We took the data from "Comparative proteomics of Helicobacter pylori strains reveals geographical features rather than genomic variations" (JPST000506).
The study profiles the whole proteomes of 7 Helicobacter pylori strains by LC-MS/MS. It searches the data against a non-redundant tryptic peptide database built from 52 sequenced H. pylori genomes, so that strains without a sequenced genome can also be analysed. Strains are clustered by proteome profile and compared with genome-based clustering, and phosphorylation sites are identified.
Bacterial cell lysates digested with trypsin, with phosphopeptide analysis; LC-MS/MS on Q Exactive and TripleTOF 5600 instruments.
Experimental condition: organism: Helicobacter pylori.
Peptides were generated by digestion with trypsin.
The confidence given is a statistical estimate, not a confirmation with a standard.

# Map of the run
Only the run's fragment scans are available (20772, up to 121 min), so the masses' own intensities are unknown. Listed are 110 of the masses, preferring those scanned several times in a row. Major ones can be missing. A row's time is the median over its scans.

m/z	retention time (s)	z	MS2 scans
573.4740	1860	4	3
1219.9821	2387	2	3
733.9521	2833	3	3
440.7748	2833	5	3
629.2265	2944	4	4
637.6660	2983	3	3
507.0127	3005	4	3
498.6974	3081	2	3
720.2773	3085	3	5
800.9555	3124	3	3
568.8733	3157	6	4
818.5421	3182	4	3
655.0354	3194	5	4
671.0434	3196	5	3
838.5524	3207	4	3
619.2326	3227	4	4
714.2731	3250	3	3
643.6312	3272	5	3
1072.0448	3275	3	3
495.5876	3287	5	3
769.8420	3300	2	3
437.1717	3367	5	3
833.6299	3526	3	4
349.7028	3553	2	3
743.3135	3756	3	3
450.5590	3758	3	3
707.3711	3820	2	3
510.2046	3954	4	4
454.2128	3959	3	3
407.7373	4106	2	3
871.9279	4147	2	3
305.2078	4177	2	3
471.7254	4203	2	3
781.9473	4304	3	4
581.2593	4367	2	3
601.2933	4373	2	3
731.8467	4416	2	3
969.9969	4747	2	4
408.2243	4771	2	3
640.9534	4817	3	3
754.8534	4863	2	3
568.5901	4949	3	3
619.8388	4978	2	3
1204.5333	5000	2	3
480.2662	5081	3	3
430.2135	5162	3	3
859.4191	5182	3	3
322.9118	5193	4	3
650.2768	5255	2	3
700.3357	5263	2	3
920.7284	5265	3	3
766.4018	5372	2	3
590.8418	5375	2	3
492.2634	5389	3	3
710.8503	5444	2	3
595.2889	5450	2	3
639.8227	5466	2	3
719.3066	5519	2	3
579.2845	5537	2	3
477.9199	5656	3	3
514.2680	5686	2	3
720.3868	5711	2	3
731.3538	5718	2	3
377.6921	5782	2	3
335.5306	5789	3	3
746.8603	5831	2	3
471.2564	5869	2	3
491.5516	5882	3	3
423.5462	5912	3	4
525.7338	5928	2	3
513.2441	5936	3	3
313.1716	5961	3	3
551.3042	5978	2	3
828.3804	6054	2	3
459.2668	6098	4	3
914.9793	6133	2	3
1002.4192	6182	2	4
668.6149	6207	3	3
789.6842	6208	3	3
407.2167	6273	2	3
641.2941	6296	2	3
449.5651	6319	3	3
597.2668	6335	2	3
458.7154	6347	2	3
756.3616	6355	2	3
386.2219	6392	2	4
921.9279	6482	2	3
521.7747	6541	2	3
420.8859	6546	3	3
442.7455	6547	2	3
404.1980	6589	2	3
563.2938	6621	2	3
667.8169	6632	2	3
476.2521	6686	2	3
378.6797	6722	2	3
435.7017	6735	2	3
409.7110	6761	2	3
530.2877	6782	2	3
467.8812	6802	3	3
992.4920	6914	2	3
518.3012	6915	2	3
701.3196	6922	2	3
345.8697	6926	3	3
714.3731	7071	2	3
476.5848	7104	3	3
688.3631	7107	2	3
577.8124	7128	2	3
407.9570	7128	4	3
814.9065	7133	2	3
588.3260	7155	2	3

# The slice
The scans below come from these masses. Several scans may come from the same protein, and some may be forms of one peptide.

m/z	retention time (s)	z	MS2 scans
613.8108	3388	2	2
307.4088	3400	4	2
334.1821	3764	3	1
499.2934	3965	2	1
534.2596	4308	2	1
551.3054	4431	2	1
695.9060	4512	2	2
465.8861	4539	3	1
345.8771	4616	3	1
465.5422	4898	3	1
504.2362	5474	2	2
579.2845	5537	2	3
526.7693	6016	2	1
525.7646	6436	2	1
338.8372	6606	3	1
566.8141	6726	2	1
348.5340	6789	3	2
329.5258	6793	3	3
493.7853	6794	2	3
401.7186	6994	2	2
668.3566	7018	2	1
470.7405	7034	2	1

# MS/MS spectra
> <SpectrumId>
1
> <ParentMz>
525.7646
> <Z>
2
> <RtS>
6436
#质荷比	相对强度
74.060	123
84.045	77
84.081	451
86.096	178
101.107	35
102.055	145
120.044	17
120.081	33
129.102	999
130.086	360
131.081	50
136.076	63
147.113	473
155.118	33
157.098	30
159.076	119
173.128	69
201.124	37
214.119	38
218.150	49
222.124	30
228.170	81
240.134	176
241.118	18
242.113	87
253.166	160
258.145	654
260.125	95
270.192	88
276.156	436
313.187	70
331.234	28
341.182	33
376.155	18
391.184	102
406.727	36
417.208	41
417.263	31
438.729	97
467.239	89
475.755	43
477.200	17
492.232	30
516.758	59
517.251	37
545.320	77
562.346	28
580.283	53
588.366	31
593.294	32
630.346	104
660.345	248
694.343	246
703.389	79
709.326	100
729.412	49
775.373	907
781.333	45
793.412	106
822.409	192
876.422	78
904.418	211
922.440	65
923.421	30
Best hit: IRFQDDEK, probability 99%
Fragment assignments: 129.102 is y1-H2O, 775.373 is b6, 258.145 is y2-H2O, 147.113 is y1, 84.081 is immonium K-NH3, 276.156 is y2, 130.086 is y1-NH3, 660.345 is b5, 904.418 is b7, 86.096 is immonium L/I, 253.166 is b2-NH3, 102.055 is immonium E, 391.184 is y3, 270.192 is b2, 876.422 is a7, 84.045 is immonium E-H2O, 545.320 is b4, 516.758 is parent-H2O++, 781.333 is y6, 517.251 is parent-NH3++, 101.107 is immonium K, 120.081 is immonium F, 417.263 is b3

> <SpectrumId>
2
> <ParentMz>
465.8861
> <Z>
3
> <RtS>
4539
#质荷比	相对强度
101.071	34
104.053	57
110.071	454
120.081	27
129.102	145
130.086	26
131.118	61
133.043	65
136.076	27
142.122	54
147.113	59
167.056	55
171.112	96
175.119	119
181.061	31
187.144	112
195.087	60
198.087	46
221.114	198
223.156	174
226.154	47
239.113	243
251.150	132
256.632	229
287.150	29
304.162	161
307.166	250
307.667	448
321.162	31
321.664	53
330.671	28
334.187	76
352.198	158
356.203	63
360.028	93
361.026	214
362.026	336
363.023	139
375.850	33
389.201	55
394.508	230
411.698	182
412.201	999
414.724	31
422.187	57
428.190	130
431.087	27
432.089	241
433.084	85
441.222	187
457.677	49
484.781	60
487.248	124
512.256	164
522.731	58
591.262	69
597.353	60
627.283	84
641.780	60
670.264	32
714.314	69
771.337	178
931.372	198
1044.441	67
Best hit: ITHIC(cam)GSDAHER, probability 99%
Fragment assignments: 110.071 is immonium H, 394.508 is y10+++, 256.632 is y4++, 221.114 is y3++, 931.372 is y8, 441.222 is y3, 771.337 is y7, 512.256 is y4, 304.162 is y2, 352.198 is b3, 428.190 is y11+++, 175.119 is y1, 187.144 is a2, 627.283 is y5, 334.187 is b3-H2O, 591.262 is y10++, 714.314 is y6, 1044.441 is y9, 133.043 is immonium C(cam), 641.780 is y11++, 522.731 is y9++, 457.677 is y8-NH3++

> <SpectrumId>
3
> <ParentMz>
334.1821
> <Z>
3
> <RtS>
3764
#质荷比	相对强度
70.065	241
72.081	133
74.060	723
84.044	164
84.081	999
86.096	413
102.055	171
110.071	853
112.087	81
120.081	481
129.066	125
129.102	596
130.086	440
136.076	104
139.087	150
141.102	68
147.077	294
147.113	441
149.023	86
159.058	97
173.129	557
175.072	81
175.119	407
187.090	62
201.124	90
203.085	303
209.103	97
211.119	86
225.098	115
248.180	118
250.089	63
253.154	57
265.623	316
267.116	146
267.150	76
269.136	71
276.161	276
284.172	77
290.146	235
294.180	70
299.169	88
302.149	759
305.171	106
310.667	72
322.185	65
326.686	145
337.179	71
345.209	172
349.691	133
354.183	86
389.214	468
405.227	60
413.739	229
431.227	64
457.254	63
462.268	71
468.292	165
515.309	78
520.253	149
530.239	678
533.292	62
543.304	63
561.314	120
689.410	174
Best hit: SSHARPAFK, probability 99%
Fragment assignments: 84.081 is immonium K-NH3, 110.071 is immonium H, 74.060 is y1++, 129.102 is y1-H2O, 120.081 is immonium F, 147.113 is y1, 130.086 is y1-NH3, 147.077 is a2, 276.161 is y7+++, 70.065 is immonium P, 413.739 is y7++, 689.410 is y6, 345.209 is y6++, 305.171 is y8+++, 354.183 is b7++, 112.087 is immonium R-NH3, 175.072 is b2, 462.268 is y4, 294.180 is y2, 457.254 is y8++, 405.227 is y7-NH3++

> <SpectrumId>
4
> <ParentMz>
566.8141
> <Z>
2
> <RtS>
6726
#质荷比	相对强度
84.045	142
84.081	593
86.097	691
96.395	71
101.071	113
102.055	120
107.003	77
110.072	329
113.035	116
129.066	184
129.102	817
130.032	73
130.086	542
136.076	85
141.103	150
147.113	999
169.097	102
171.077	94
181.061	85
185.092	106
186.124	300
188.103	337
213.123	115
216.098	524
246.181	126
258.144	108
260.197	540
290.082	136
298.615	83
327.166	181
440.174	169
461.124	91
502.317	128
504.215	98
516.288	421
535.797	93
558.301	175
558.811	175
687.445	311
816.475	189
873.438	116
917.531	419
Best hit: TNTEK(cam)LELK, probability 70%
Fragment assignments: 147.113 is y1, 129.102 is y1-H2O, 86.097 is immonium L/I, 84.081 is immonium K-NH3, 130.086 is y1-NH3, 260.197 is y2, 216.098 is b2, 516.288 is y8++, 917.531 is y7, 188.103 is a2, 687.445 is y5, 816.475 is y6, 558.301 is parent-NH3++, 84.045 is immonium E-H2O, 502.317 is y4, 102.055 is immonium E, 873.438 is b7

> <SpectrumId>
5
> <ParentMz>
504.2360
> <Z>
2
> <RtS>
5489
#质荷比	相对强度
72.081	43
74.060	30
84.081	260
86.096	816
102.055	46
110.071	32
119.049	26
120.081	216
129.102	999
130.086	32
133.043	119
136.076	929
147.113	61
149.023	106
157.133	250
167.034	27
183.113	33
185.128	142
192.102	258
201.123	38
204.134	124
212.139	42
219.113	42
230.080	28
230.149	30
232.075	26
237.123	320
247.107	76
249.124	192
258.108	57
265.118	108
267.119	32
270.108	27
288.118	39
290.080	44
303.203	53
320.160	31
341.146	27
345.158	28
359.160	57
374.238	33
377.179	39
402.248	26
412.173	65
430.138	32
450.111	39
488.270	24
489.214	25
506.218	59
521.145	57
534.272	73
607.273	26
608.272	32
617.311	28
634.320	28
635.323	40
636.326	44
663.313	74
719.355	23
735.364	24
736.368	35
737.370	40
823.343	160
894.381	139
Best hit: IAC(cam)EC(cam)AVGK, probability 99%
Fragment assignments: 129.102 is y1-H2O, 86.096 is immonium L/I, 84.081 is immonium K-NH3, 157.133 is a2, 823.343 is y7, 185.128 is b2, 894.381 is y8, 204.134 is y2, 133.043 is immonium C(cam), 663.313 is y6, 534.272 is y5, 412.173 is y7++, 147.113 is y1, 521.145 is int(AC(cam)EC(cam)), 303.203 is y3, 102.055 is immonium E, 72.081 is immonium V, 450.111 is int(C(cam)EC(cam)), 374.238 is y4, 130.086 is y1-NH3, 345.158 is b3

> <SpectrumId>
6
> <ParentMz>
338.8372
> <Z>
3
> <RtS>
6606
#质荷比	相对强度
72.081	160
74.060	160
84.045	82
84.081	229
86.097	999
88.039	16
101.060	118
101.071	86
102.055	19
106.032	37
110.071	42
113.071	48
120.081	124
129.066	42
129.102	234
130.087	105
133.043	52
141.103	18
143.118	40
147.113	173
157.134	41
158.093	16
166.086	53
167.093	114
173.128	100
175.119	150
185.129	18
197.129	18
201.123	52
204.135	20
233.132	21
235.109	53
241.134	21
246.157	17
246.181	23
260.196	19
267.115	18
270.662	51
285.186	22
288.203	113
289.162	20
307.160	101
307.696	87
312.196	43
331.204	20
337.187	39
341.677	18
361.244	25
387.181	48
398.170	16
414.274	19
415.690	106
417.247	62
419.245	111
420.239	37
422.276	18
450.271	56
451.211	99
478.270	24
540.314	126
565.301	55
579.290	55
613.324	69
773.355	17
Best hit: IAGC(cam)H(cam)MIR, probability 75%
Fragment assignments: 86.097 is immonium L/I, 175.119 is y1, 288.203 is y2, 419.245 is y3, 415.690 is y6++, 451.211 is y7++, 613.324 is y4, 133.043 is immonium C(cam), 387.181 is y5++, 110.071 is immonium H, 157.134 is a2, 185.129 is b2, 773.355 is y5, 158.093 is y1-NH3

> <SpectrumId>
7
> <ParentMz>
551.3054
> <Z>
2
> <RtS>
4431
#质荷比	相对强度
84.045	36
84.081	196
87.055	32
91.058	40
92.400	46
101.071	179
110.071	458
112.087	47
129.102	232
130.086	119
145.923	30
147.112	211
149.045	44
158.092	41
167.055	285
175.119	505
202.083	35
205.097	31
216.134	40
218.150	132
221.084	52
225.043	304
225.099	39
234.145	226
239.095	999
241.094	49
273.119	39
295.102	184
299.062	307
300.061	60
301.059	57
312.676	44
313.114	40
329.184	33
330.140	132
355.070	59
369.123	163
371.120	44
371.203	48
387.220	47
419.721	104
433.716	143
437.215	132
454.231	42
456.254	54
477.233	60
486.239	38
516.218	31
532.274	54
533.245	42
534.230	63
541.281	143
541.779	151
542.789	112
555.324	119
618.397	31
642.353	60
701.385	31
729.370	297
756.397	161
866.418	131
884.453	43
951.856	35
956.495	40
Best hit: (cam)-RLEVSNQAK, probability 20% / RLE(cam)VSNQAK, probability 20%
Fragment assignments, taking the likeliest candidate: 129.102 is y1-H2O, 147.112 is y1, 84.081 is immonium K-NH3, 101.071 is immonium Q, 756.397 is b6, 218.150 is y2, 130.086 is y1-NH3, 555.324 is b4, 542.789 is parent-NH3++, 642.353 is b5, 456.254 is b3, 112.087 is immonium R-NH3, 312.676 is b5-H2O++, 884.453 is b7, 84.045 is immonium E-H2O, 329.184 is y3-NH3, 87.055 is immonium N

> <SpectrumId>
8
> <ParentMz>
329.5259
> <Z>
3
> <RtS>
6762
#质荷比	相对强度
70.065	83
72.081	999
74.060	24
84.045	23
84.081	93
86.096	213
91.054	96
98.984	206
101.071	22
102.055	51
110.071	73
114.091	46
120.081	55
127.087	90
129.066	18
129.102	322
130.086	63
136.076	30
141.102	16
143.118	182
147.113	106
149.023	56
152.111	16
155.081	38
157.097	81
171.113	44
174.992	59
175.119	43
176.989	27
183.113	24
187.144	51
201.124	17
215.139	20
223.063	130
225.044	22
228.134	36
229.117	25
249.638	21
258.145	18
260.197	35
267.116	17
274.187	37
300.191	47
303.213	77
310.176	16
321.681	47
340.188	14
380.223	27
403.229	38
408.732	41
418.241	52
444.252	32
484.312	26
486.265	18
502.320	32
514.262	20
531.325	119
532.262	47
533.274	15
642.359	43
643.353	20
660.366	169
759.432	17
Best hit: VAGVELDRK, probability 99%
Fragment assignments: 72.081 is immonium V, 129.102 is y1-H2O, 86.096 is immonium L/I, 143.118 is a2, 660.366 is y5, 531.325 is y4, 147.113 is y1, 84.081 is immonium K-NH3, 157.097 is int(GV), 303.213 is y2, 130.086 is y1-NH3, 418.241 is y3, 102.055 is immonium E, 321.681 is y5-H2O++, 171.113 is b2, 642.359 is y5-H2O, 408.732 is y7++, 228.134 is b3, 444.252 is y8++, 380.223 is y6++, 229.117 is int(VE), 74.060 is y1++, 84.045 is immonium E-H2O, 101.071 is int(AG-CO), 514.262 is int(ELDR), 129.066 is int(AG), 201.124 is int(VE-CO), 759.432 is y6, 152.111 is y2++

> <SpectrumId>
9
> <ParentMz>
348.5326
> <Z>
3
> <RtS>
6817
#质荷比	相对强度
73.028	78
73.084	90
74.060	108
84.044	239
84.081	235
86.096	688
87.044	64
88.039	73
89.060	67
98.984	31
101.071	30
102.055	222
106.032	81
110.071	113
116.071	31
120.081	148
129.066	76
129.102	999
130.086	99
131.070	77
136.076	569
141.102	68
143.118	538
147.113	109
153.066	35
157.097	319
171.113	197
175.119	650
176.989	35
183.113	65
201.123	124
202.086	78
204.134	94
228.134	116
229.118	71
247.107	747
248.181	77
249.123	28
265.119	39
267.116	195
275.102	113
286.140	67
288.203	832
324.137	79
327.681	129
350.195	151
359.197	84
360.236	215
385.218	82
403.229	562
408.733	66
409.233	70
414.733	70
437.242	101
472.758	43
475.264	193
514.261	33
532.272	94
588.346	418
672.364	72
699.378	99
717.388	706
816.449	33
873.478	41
Best hit: VAGVELD(cam)RK, probability 25%
Fragment assignments: 129.102 is y1-H2O, 717.388 is y5, 86.096 is immonium L/I, 143.118 is a2, 588.346 is y4, 84.044 is immonium E-H2O, 84.081 is immonium K-NH3, 102.055 is immonium E, 171.113 is b2, 475.264 is y3, 350.195 is y5-H2O++, 228.134 is b3, 147.113 is y1, 74.060 is y1++, 437.242 is y7++, 130.086 is y1-NH3, 699.378 is y5-H2O, 359.197 is y5++, 409.233 is y6++ M+1, 286.140 is int(GVE), 408.733 is y6++, 472.758 is y8++, 873.478 is y7, 816.449 is y6

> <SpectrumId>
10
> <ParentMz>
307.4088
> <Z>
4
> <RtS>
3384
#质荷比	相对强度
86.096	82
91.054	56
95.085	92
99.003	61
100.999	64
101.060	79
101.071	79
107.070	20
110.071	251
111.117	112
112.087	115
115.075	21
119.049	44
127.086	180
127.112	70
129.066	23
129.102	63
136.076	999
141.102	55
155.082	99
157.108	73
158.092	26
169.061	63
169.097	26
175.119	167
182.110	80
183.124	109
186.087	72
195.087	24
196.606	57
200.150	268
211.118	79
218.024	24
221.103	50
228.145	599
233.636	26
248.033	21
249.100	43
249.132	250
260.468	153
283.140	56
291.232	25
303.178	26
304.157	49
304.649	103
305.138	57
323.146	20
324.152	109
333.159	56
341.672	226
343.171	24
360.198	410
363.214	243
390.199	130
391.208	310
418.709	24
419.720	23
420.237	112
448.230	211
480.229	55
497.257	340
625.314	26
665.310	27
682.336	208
Best hit: RAYGPGQHGQR, probability 99%
Fragment assignments: 136.076 is immonium Y, 228.145 is b2, 360.198 is y3, 497.257 is y4, 391.208 is b3, 200.150 is a2, 110.071 is immonium H, 249.132 is y4++, 363.214 is a3, 341.672 is y6++, 448.230 is b4, 682.336 is y6, 127.086 is int(GP-CO), 175.119 is y1, 260.468 is y7+++, 390.199 is y7++, 112.087 is immonium R-NH3, 420.237 is a4, 304.649 is y5-NH3++, 155.082 is int(GP), 211.118 is b2-NH3, 101.071 is immonium Q, 157.108 is y1-H2O, 186.087 is int(GQ), 283.140 is int(PGQ), 333.159 is y6-NH3++, 480.229 is y4-NH3, 665.310 is y6-NH3, 625.314 is y5, 158.092 is y1-NH3, 303.178 is y2, 343.171 is y3-NH3, 195.087 is int(HG), 418.709 is y8++, 323.146 is int(GQH)

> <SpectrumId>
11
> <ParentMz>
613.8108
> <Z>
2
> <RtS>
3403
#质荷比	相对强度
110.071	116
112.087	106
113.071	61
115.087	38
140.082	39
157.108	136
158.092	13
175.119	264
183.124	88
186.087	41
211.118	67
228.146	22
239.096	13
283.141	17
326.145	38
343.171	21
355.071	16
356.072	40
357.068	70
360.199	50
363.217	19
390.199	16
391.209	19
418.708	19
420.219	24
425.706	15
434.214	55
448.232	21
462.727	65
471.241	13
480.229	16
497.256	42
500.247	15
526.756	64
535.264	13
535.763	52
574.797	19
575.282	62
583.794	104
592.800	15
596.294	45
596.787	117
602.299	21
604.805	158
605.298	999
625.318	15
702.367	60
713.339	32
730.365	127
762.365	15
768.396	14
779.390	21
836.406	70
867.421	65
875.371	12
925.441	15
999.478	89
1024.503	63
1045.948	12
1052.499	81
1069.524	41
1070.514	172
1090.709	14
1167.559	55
The same neutral mass as scan 10, in a different charge state and at about the same time. Recurring here: that scan's b3, b4, y1, y3, y4, y5, y7++ and y8++.
Best hit: RAYGPGQHGQR, probability 99%
Fragment assignments: 605.298 is parent-NH3++, 175.119 is y1, 1070.514 is y10, 604.805 is parent-H2O++, 157.108 is y1-H2O, 730.365 is b7, 110.071 is immonium H, 112.087 is immonium R-NH3, 999.478 is y9, 1052.499 is b10, 836.406 is y8, 211.118 is b2-NH3, 867.421 is b8, 462.727 is b9++, 526.756 is b10++, 1024.503 is a10, 702.367 is a7, 434.214 is b8++, 535.763 is y10++, 360.199 is y3, 497.256 is y4, 186.087 is int(GQ), 713.339 is b7-NH3, 228.146 is b2, 448.232 is b4, 779.390 is y7, 602.299 is b6, 343.171 is y3-NH3, 363.217 is a3, 418.708 is y8++, 391.209 is b3, 283.141 is int(PGQ), 390.199 is y7++, 480.229 is y4-NH3, 425.706 is b8-NH3++, 625.318 is y5, 500.247 is y9++, 762.365 is y7-NH3, 158.092 is y1-NH3

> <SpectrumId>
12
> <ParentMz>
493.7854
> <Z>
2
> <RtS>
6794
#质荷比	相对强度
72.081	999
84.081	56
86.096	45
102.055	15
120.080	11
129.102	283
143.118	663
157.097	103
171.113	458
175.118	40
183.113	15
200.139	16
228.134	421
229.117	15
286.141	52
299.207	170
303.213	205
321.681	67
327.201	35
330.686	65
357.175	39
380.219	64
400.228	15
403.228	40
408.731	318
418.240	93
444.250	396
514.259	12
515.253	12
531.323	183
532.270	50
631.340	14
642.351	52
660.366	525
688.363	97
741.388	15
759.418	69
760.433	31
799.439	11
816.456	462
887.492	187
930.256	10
Same neutral mass as scan 8, in a different charge state. The peaks in common include scan 8's b3, y2, y3, y4, y5, y6++, y7++ and y8++.
Best hit: VAGVELDRK, probability 99%
Fragment assignments: 72.081 is immonium V, 143.118 is a2, 660.366 is y5, 816.456 is y7, 171.113 is b2, 228.134 is b3, 444.250 is y8++, 408.731 is y7++, 129.102 is y1-H2O, 303.213 is y2, 887.492 is y8, 531.323 is y4, 299.207 is a4, 157.097 is int(GV), 418.240 is y3, 321.681 is y5-H2O++, 330.686 is y5++, 380.219 is y6++, 84.081 is immonium K-NH3, 286.141 is int(GVE), 642.351 is y5-H2O, 86.096 is immonium L/I, 357.175 is int(AGVE), 327.201 is b4, 200.139 is a3, 102.055 is immonium E, 400.228 is y3-H2O, 229.117 is int(VE), 514.259 is int(ELDR)

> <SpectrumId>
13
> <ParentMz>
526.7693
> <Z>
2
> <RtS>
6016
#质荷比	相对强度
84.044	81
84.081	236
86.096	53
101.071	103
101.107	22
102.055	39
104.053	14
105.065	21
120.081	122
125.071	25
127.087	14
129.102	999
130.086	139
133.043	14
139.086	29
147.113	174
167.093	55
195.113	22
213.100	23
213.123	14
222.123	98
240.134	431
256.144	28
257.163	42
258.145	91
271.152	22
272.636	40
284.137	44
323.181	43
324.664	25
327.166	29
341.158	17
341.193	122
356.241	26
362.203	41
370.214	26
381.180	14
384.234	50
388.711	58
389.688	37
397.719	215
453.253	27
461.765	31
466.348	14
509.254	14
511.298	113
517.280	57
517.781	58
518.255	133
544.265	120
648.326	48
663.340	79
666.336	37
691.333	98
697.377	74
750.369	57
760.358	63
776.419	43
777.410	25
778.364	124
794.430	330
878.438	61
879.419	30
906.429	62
Best hit: RNIC(cam)FSQK, probability 99%
Fragment assignments: 129.102 is y1-H2O, 84.081 is immonium K-NH3, 147.113 is y1, 130.086 is y1-NH3, 518.255 is parent-NH3++, 778.364 is b6, 120.081 is immonium F, 544.265 is b4, 101.071 is immonium Q, 691.333 is b5, 258.145 is y2-NH3, 84.044 is immonium Q-NH3, 663.340 is a5, 760.358 is b6-H2O, 906.429 is b7, 750.369 is a6, 86.096 is immonium L/I, 384.234 is b3, 257.163 is y2-H2O, 362.203 is y3, 272.636 is b4++, 389.688 is b6++, 356.241 is a3, 271.152 is b2, 101.107 is immonium K, 133.043 is immonium C(cam)

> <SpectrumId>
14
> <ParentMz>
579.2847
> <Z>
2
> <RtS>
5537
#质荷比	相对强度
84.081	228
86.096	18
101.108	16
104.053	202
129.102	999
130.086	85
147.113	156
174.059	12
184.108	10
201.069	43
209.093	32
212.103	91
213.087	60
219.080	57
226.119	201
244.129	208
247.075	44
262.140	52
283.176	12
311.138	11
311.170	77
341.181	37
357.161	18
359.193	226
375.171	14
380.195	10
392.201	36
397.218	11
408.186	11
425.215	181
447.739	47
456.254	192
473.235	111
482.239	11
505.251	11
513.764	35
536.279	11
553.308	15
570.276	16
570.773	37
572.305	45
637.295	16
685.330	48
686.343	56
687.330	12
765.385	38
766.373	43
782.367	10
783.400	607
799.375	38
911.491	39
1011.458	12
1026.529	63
Best hit: MDKPNVNPDK, probability 99%
Fragment assignments: 129.102 is y1-H2O, 783.400 is y7, 84.081 is immonium K-NH3, 359.193 is y3, 244.129 is y2-H2O, 104.053 is immonium M, 456.254 is y8++, 425.215 is int(PNVN), 147.113 is y1, 473.235 is y4, 212.103 is int(PN), 130.086 is y1-NH3, 311.170 is int(PNV), 1026.529 is y9, 213.087 is int(PD), 219.080 is a2, 686.343 is y6, 262.140 is y2, 685.330 is b6, 447.739 is y8-NH3++, 572.305 is y5, 247.075 is b2, 766.373 is y7-NH3, 911.491 is y8, 765.385 is y7-H2O, 799.375 is b7, 341.181 is y3-H2O, 570.773 is parent-NH3++, 392.201 is y7++, 513.764 is y9++, 357.161 is b3-H2O, 570.276 is parent-H2O++, 101.108 is immonium K, 637.295 is int(PNVNPD), 375.171 is b3, 1011.458 is b9, 505.251 is y9-NH3++, 184.108 is int(PN-CO)

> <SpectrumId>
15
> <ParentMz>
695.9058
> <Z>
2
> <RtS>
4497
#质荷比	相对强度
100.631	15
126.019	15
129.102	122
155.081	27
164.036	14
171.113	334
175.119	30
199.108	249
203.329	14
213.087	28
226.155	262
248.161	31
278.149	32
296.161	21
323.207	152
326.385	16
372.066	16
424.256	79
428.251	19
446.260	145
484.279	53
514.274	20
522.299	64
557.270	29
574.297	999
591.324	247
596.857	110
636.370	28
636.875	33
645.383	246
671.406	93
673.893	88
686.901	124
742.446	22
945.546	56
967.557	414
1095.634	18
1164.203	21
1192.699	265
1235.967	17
Best hit: TPPKPQAPKPTTK, probability 99%
Fragment assignments: 967.557 is y9, 171.113 is a2, 1192.699 is y11, 226.155 is int(PK), 199.108 is b2, 645.383 is y12++, 323.207 is int(PPK), 446.260 is y4, 686.901 is parent-H2O++, 129.102 is y1-H2O, 596.857 is y11++, 671.406 is y6, 424.256 is b4, 945.546 is b9, 484.279 is y9++, 636.875 is y12-NH3++, 278.149 is b3-H2O, 248.161 is y2, 636.370 is y12-H2O++, 742.446 is y7, 296.161 is b3, 428.251 is y4-H2O

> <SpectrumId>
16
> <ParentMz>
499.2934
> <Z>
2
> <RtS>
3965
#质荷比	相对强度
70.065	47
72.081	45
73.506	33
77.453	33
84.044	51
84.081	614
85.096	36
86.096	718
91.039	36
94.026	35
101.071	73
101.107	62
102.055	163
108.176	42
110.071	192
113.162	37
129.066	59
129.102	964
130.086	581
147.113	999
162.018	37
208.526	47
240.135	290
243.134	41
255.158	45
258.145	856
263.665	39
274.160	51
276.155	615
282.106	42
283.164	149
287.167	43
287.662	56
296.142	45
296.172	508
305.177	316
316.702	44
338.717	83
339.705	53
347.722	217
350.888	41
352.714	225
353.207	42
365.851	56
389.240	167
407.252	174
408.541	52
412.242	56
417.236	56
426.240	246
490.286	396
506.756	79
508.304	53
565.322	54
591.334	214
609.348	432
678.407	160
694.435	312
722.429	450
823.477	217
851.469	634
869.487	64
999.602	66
Best hit: RLHTTIEK, probability 98%
Fragment assignments: 147.113 is y1, 129.102 is y1-H2O, 258.145 is y2-H2O, 86.096 is immonium L/I, 851.469 is b7, 276.155 is y2, 84.081 is immonium K-NH3, 130.086 is y1-NH3, 296.172 is y5++, 722.429 is b6, 609.348 is b5, 490.286 is y4, 305.177 is b5++, 694.435 is a6, 426.240 is b7++, 352.714 is b6-H2O++, 823.477 is a7, 591.334 is y5, 110.071 is immonium H, 407.252 is b3, 389.240 is y3, 102.055 is immonium E, 101.107 is immonium K, 417.236 is b7-H2O++, 508.304 is b4, 84.044 is immonium E-H2O, 287.167 is y5-H2O++, 353.207 is b6-NH3++, 243.134 is int(IE)

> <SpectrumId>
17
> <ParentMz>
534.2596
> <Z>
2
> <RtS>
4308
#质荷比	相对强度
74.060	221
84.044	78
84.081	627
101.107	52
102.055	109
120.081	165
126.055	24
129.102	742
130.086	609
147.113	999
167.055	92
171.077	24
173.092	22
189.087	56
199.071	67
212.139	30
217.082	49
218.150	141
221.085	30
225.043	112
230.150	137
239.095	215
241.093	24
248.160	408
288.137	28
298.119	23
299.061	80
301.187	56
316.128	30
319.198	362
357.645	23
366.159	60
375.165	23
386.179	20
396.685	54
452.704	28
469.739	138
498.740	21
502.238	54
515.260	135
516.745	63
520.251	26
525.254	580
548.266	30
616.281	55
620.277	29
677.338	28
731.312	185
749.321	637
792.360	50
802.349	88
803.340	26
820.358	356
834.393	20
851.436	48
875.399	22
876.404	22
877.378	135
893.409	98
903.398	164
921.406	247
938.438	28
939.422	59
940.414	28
Best hit: ESFRNDATK, probability 99%
Fragment assignments: 147.113 is y1, 129.102 is y1-H2O, 749.321 is b6, 84.081 is immonium K-NH3, 130.086 is y1-NH3, 525.254 is parent-H2O++, 248.160 is y2, 319.198 is y3, 820.358 is b7, 921.406 is b8, 74.060 is immonium T, 731.312 is b6-H2O, 120.081 is immonium F, 903.398 is b8-H2O, 469.739 is y8++, 230.150 is y2-H2O, 102.055 is a1, 893.409 is a8, 802.349 is b7-H2O, 84.044 is immonium E-H2O, 199.071 is b2-H2O, 366.159 is b6-H2O++, 189.087 is a2, 301.187 is y3-H2O, 616.281 is b5-H2O, 502.238 is b4-H2O, 101.107 is immonium K, 792.360 is a7, 217.082 is b2, 851.436 is y7, 548.266 is y5, 520.251 is b4, 375.165 is b6++, 173.092 is int(AT), 386.179 is int(RND)

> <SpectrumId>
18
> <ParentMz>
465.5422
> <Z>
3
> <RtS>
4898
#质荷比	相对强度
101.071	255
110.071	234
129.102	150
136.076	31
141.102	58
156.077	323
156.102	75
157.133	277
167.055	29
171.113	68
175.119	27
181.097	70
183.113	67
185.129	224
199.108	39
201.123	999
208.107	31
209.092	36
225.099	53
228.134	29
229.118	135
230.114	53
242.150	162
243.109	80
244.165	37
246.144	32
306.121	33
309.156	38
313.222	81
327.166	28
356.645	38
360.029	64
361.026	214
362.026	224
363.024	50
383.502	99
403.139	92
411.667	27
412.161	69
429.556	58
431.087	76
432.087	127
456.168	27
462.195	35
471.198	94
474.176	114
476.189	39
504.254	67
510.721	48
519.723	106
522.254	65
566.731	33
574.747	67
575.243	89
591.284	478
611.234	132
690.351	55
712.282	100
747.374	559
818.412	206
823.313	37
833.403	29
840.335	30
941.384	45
Best hit: DIQPTQTHAC(cam)SH, probability 99%
Fragment assignments: 201.123 is a2, 156.077 is y1, 101.071 is immonium Q, 110.071 is immonium H, 242.150 is int(IQ), 229.118 is b2, 611.234 is y5, 474.176 is y4, 519.723 is y9++, 712.282 is y6, 471.198 is y8++, 403.139 is y3, 575.243 is y10-NH3++, 243.109 is y2, 181.097 is int(PT-H2O), 412.161 is y7-NH3++, 171.113 is int(PT-CO), 574.747 is y10-H2O++, 225.099 is y2-H2O, 230.114 is int(TQ), 510.721 is y9-H2O++, 941.384 is y8, 199.108 is int(PT), 309.156 is int(QPT-H2O), 356.645 is y6++, 823.313 is y7-NH3, 462.195 is y8-H2O++, 306.121 is y5++, 840.335 is y7, 327.166 is int(QPT), 456.168 is y4-H2O, 411.667 is y7-H2O++

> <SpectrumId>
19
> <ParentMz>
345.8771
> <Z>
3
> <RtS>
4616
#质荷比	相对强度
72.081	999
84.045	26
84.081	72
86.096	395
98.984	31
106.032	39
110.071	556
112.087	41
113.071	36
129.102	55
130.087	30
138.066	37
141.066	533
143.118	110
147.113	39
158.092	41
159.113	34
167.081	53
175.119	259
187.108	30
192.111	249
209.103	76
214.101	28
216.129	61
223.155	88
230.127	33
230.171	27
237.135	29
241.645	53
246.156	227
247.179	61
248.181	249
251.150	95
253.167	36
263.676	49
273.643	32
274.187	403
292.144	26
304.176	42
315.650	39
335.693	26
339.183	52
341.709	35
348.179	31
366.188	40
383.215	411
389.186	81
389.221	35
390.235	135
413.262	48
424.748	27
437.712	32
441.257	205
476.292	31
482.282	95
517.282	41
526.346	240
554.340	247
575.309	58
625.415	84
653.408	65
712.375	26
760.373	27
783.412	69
Best hit: (cam)-LRGGIVHAR, probability 30%
Fragment assignments: 72.081 is immonium V, 110.071 is immonium H, 383.215 is y3, 86.096 is immonium L/I, 175.119 is y1, 192.111 is y3++, 554.340 is b5, 526.346 is a5, 246.156 is y2, 441.257 is b4, 143.118 is a1, 482.282 is y4, 625.415 is a6, 209.103 is int(HA), 653.408 is b6, 241.645 is y4++, 413.262 is a4, 158.092 is y1-NH3, 112.087 is immonium R-NH3, 366.188 is y3-NH3, 237.135 is int(VH), 424.748 is y8-NH3++

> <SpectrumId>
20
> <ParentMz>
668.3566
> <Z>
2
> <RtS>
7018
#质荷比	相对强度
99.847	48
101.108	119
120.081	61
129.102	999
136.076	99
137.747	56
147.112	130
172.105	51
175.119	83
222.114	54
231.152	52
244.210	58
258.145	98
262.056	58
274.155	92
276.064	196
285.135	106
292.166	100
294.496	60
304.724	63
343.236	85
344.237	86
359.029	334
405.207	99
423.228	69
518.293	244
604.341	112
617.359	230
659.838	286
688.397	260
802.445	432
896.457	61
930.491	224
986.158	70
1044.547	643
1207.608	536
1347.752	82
Best hit: KYNQNAVLTRE, probability 99%
Fragment assignments: 1044.547 is y9, 1207.608 is y10, 802.445 is y7, 659.838 is parent-NH3++, 688.397 is y6, 518.293 is y4, 617.359 is y5, 930.491 is y8, 101.108 is a1, 292.166 is b2, 136.076 is immonium Y, 405.207 is y3, 274.155 is b2-H2O

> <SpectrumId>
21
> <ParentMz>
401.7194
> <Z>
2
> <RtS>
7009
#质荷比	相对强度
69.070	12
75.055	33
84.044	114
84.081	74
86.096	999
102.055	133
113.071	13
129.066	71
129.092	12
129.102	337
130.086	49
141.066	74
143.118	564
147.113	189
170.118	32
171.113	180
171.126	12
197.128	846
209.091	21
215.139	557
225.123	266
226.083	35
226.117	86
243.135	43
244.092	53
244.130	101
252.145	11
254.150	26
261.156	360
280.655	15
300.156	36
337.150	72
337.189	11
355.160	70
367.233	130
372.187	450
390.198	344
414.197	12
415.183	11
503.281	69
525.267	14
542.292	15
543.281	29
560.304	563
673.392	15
Best hit: ELGIENK, probability 50% / ELGLENK, probability 45%
Fragment assignments, taking the likeliest candidate: 86.096 is immonium L/I, 143.118 is int(LG-CO), 560.304 is y5, 215.139 is a2, 372.187 is y3-H2O, 261.156 is y2, 390.198 is y3, 129.102 is y1-H2O, 225.123 is b2-H2O, 147.113 is y1, 171.113 is int(LG), 102.055 is a1, 84.044 is immonium E-H2O, 244.130 is y2-NH3, 84.081 is immonium K-NH3, 503.281 is y4, 244.092 is int(EN), 130.086 is y1-NH3, 243.135 is b2, 300.156 is b3, 226.083 is int(EN-H2O), 543.281 is y5-NH3, 280.655 is y5++, 673.392 is y6, 414.197 is int(GIEN), 252.145 is y4++

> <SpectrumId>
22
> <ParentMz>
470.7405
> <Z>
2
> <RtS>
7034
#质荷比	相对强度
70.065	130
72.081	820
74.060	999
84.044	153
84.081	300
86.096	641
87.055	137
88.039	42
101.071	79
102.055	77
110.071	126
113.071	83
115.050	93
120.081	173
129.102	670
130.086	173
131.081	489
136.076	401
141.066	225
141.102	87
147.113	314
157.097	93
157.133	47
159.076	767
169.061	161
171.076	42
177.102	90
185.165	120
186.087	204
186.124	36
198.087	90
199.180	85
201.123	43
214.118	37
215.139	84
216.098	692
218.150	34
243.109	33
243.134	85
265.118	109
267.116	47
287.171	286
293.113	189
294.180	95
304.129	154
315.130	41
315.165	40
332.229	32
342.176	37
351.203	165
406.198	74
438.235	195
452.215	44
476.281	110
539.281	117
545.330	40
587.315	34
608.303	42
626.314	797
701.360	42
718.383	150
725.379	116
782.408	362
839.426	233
Best hit: TGGVSTSGFK, probability 99%
Fragment assignments: 74.060 is a1, 72.081 is immonium V, 626.314 is y6, 159.076 is b2, 216.098 is b3, 129.102 is y1-H2O, 131.081 is a2, 782.408 is y8, 147.113 is y1, 84.081 is immonium K-NH3, 287.171 is a4, 839.426 is y9, 141.066 is b2-H2O, 438.235 is y4, 120.081 is immonium F, 130.086 is y1-NH3, 351.203 is y3, 87.055 is int(GG-CO), 539.281 is y5, 725.379 is y7, 294.180 is y2, 157.097 is int(GV), 115.050 is int(GG), 198.087 is b3-H2O, 608.303 is y6-H2O, 315.165 is b4, 214.118 is int(GGV)

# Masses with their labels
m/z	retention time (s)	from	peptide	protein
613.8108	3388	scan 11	RAYGPGQHGQR	rpsD
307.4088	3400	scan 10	RAYGPGQHGQR	rpsD
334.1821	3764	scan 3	SSHARPAFK	map
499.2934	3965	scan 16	RLHTTIEK	hslU
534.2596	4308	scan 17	ESFRNDATK	tig
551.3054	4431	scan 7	(cam)-RLEVSNQAK (only a guess)	ribA, if the peptide is right
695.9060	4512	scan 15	TPPKPQAPKPTTK	Iron-sulfur cluster carrier protein (A0ABD7CBP1)
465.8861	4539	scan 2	ITHIC(cam)GSDAHER	murG
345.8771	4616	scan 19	(cam)-LRGGIVHAR (only a guess)	Acetone carboxylase subunit alpha (A0A0B2EK84), if the peptide is right
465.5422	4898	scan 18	DIQPTQTHAC(cam)SH	Iron-sulfur cluster carrier protein (A0ABD7CBP1)
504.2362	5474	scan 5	IAC(cam)EC(cam)AVGK	UDP-glucose 4-epimerase (A0ABD4B601)
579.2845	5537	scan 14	MDKPNVNPDK	infB
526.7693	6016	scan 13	RNIC(cam)FSQK	Lipoprotein (A0AAE7TS54)
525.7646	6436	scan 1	IRFQDDEK	ffh
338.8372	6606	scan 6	IAGC(cam)H(cam)MIR (uncertain)	Acetone carboxylase subunit alpha (A0A0B2EK84), if the peptide is right
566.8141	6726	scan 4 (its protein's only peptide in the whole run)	TNTEK(cam)LELK (uncertain)	rpmG, if the peptide is right (rests on one peptide)
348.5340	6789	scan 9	VAGVELD(cam)RK (only a guess)	rplT, if the peptide is right
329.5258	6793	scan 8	VAGVELDRK	rplT
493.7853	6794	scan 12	VAGVELDRK	rplT
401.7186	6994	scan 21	ELGIENK (I or L uncertain)	tig
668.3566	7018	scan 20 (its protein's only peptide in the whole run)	KYNQNAVLTRE	rlpA (rests on one peptide)
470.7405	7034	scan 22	TGGVSTSGFK	a variant or close relative of Glycosyltransferase (A0AAE7TRV9)

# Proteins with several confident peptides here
- Scans 15 and 18: 2 peptides of Iron-sulfur cluster carrier protein (HGK51_01075, A0ABD7CBP1). These scans cover residues 123-135 and 402-413 of its 413 residues.
- Scans 17 and 21: 2 peptides of Trigger factor (tig, P56420). These scans cover residues 81-87 and 349-357 of its 451 residues.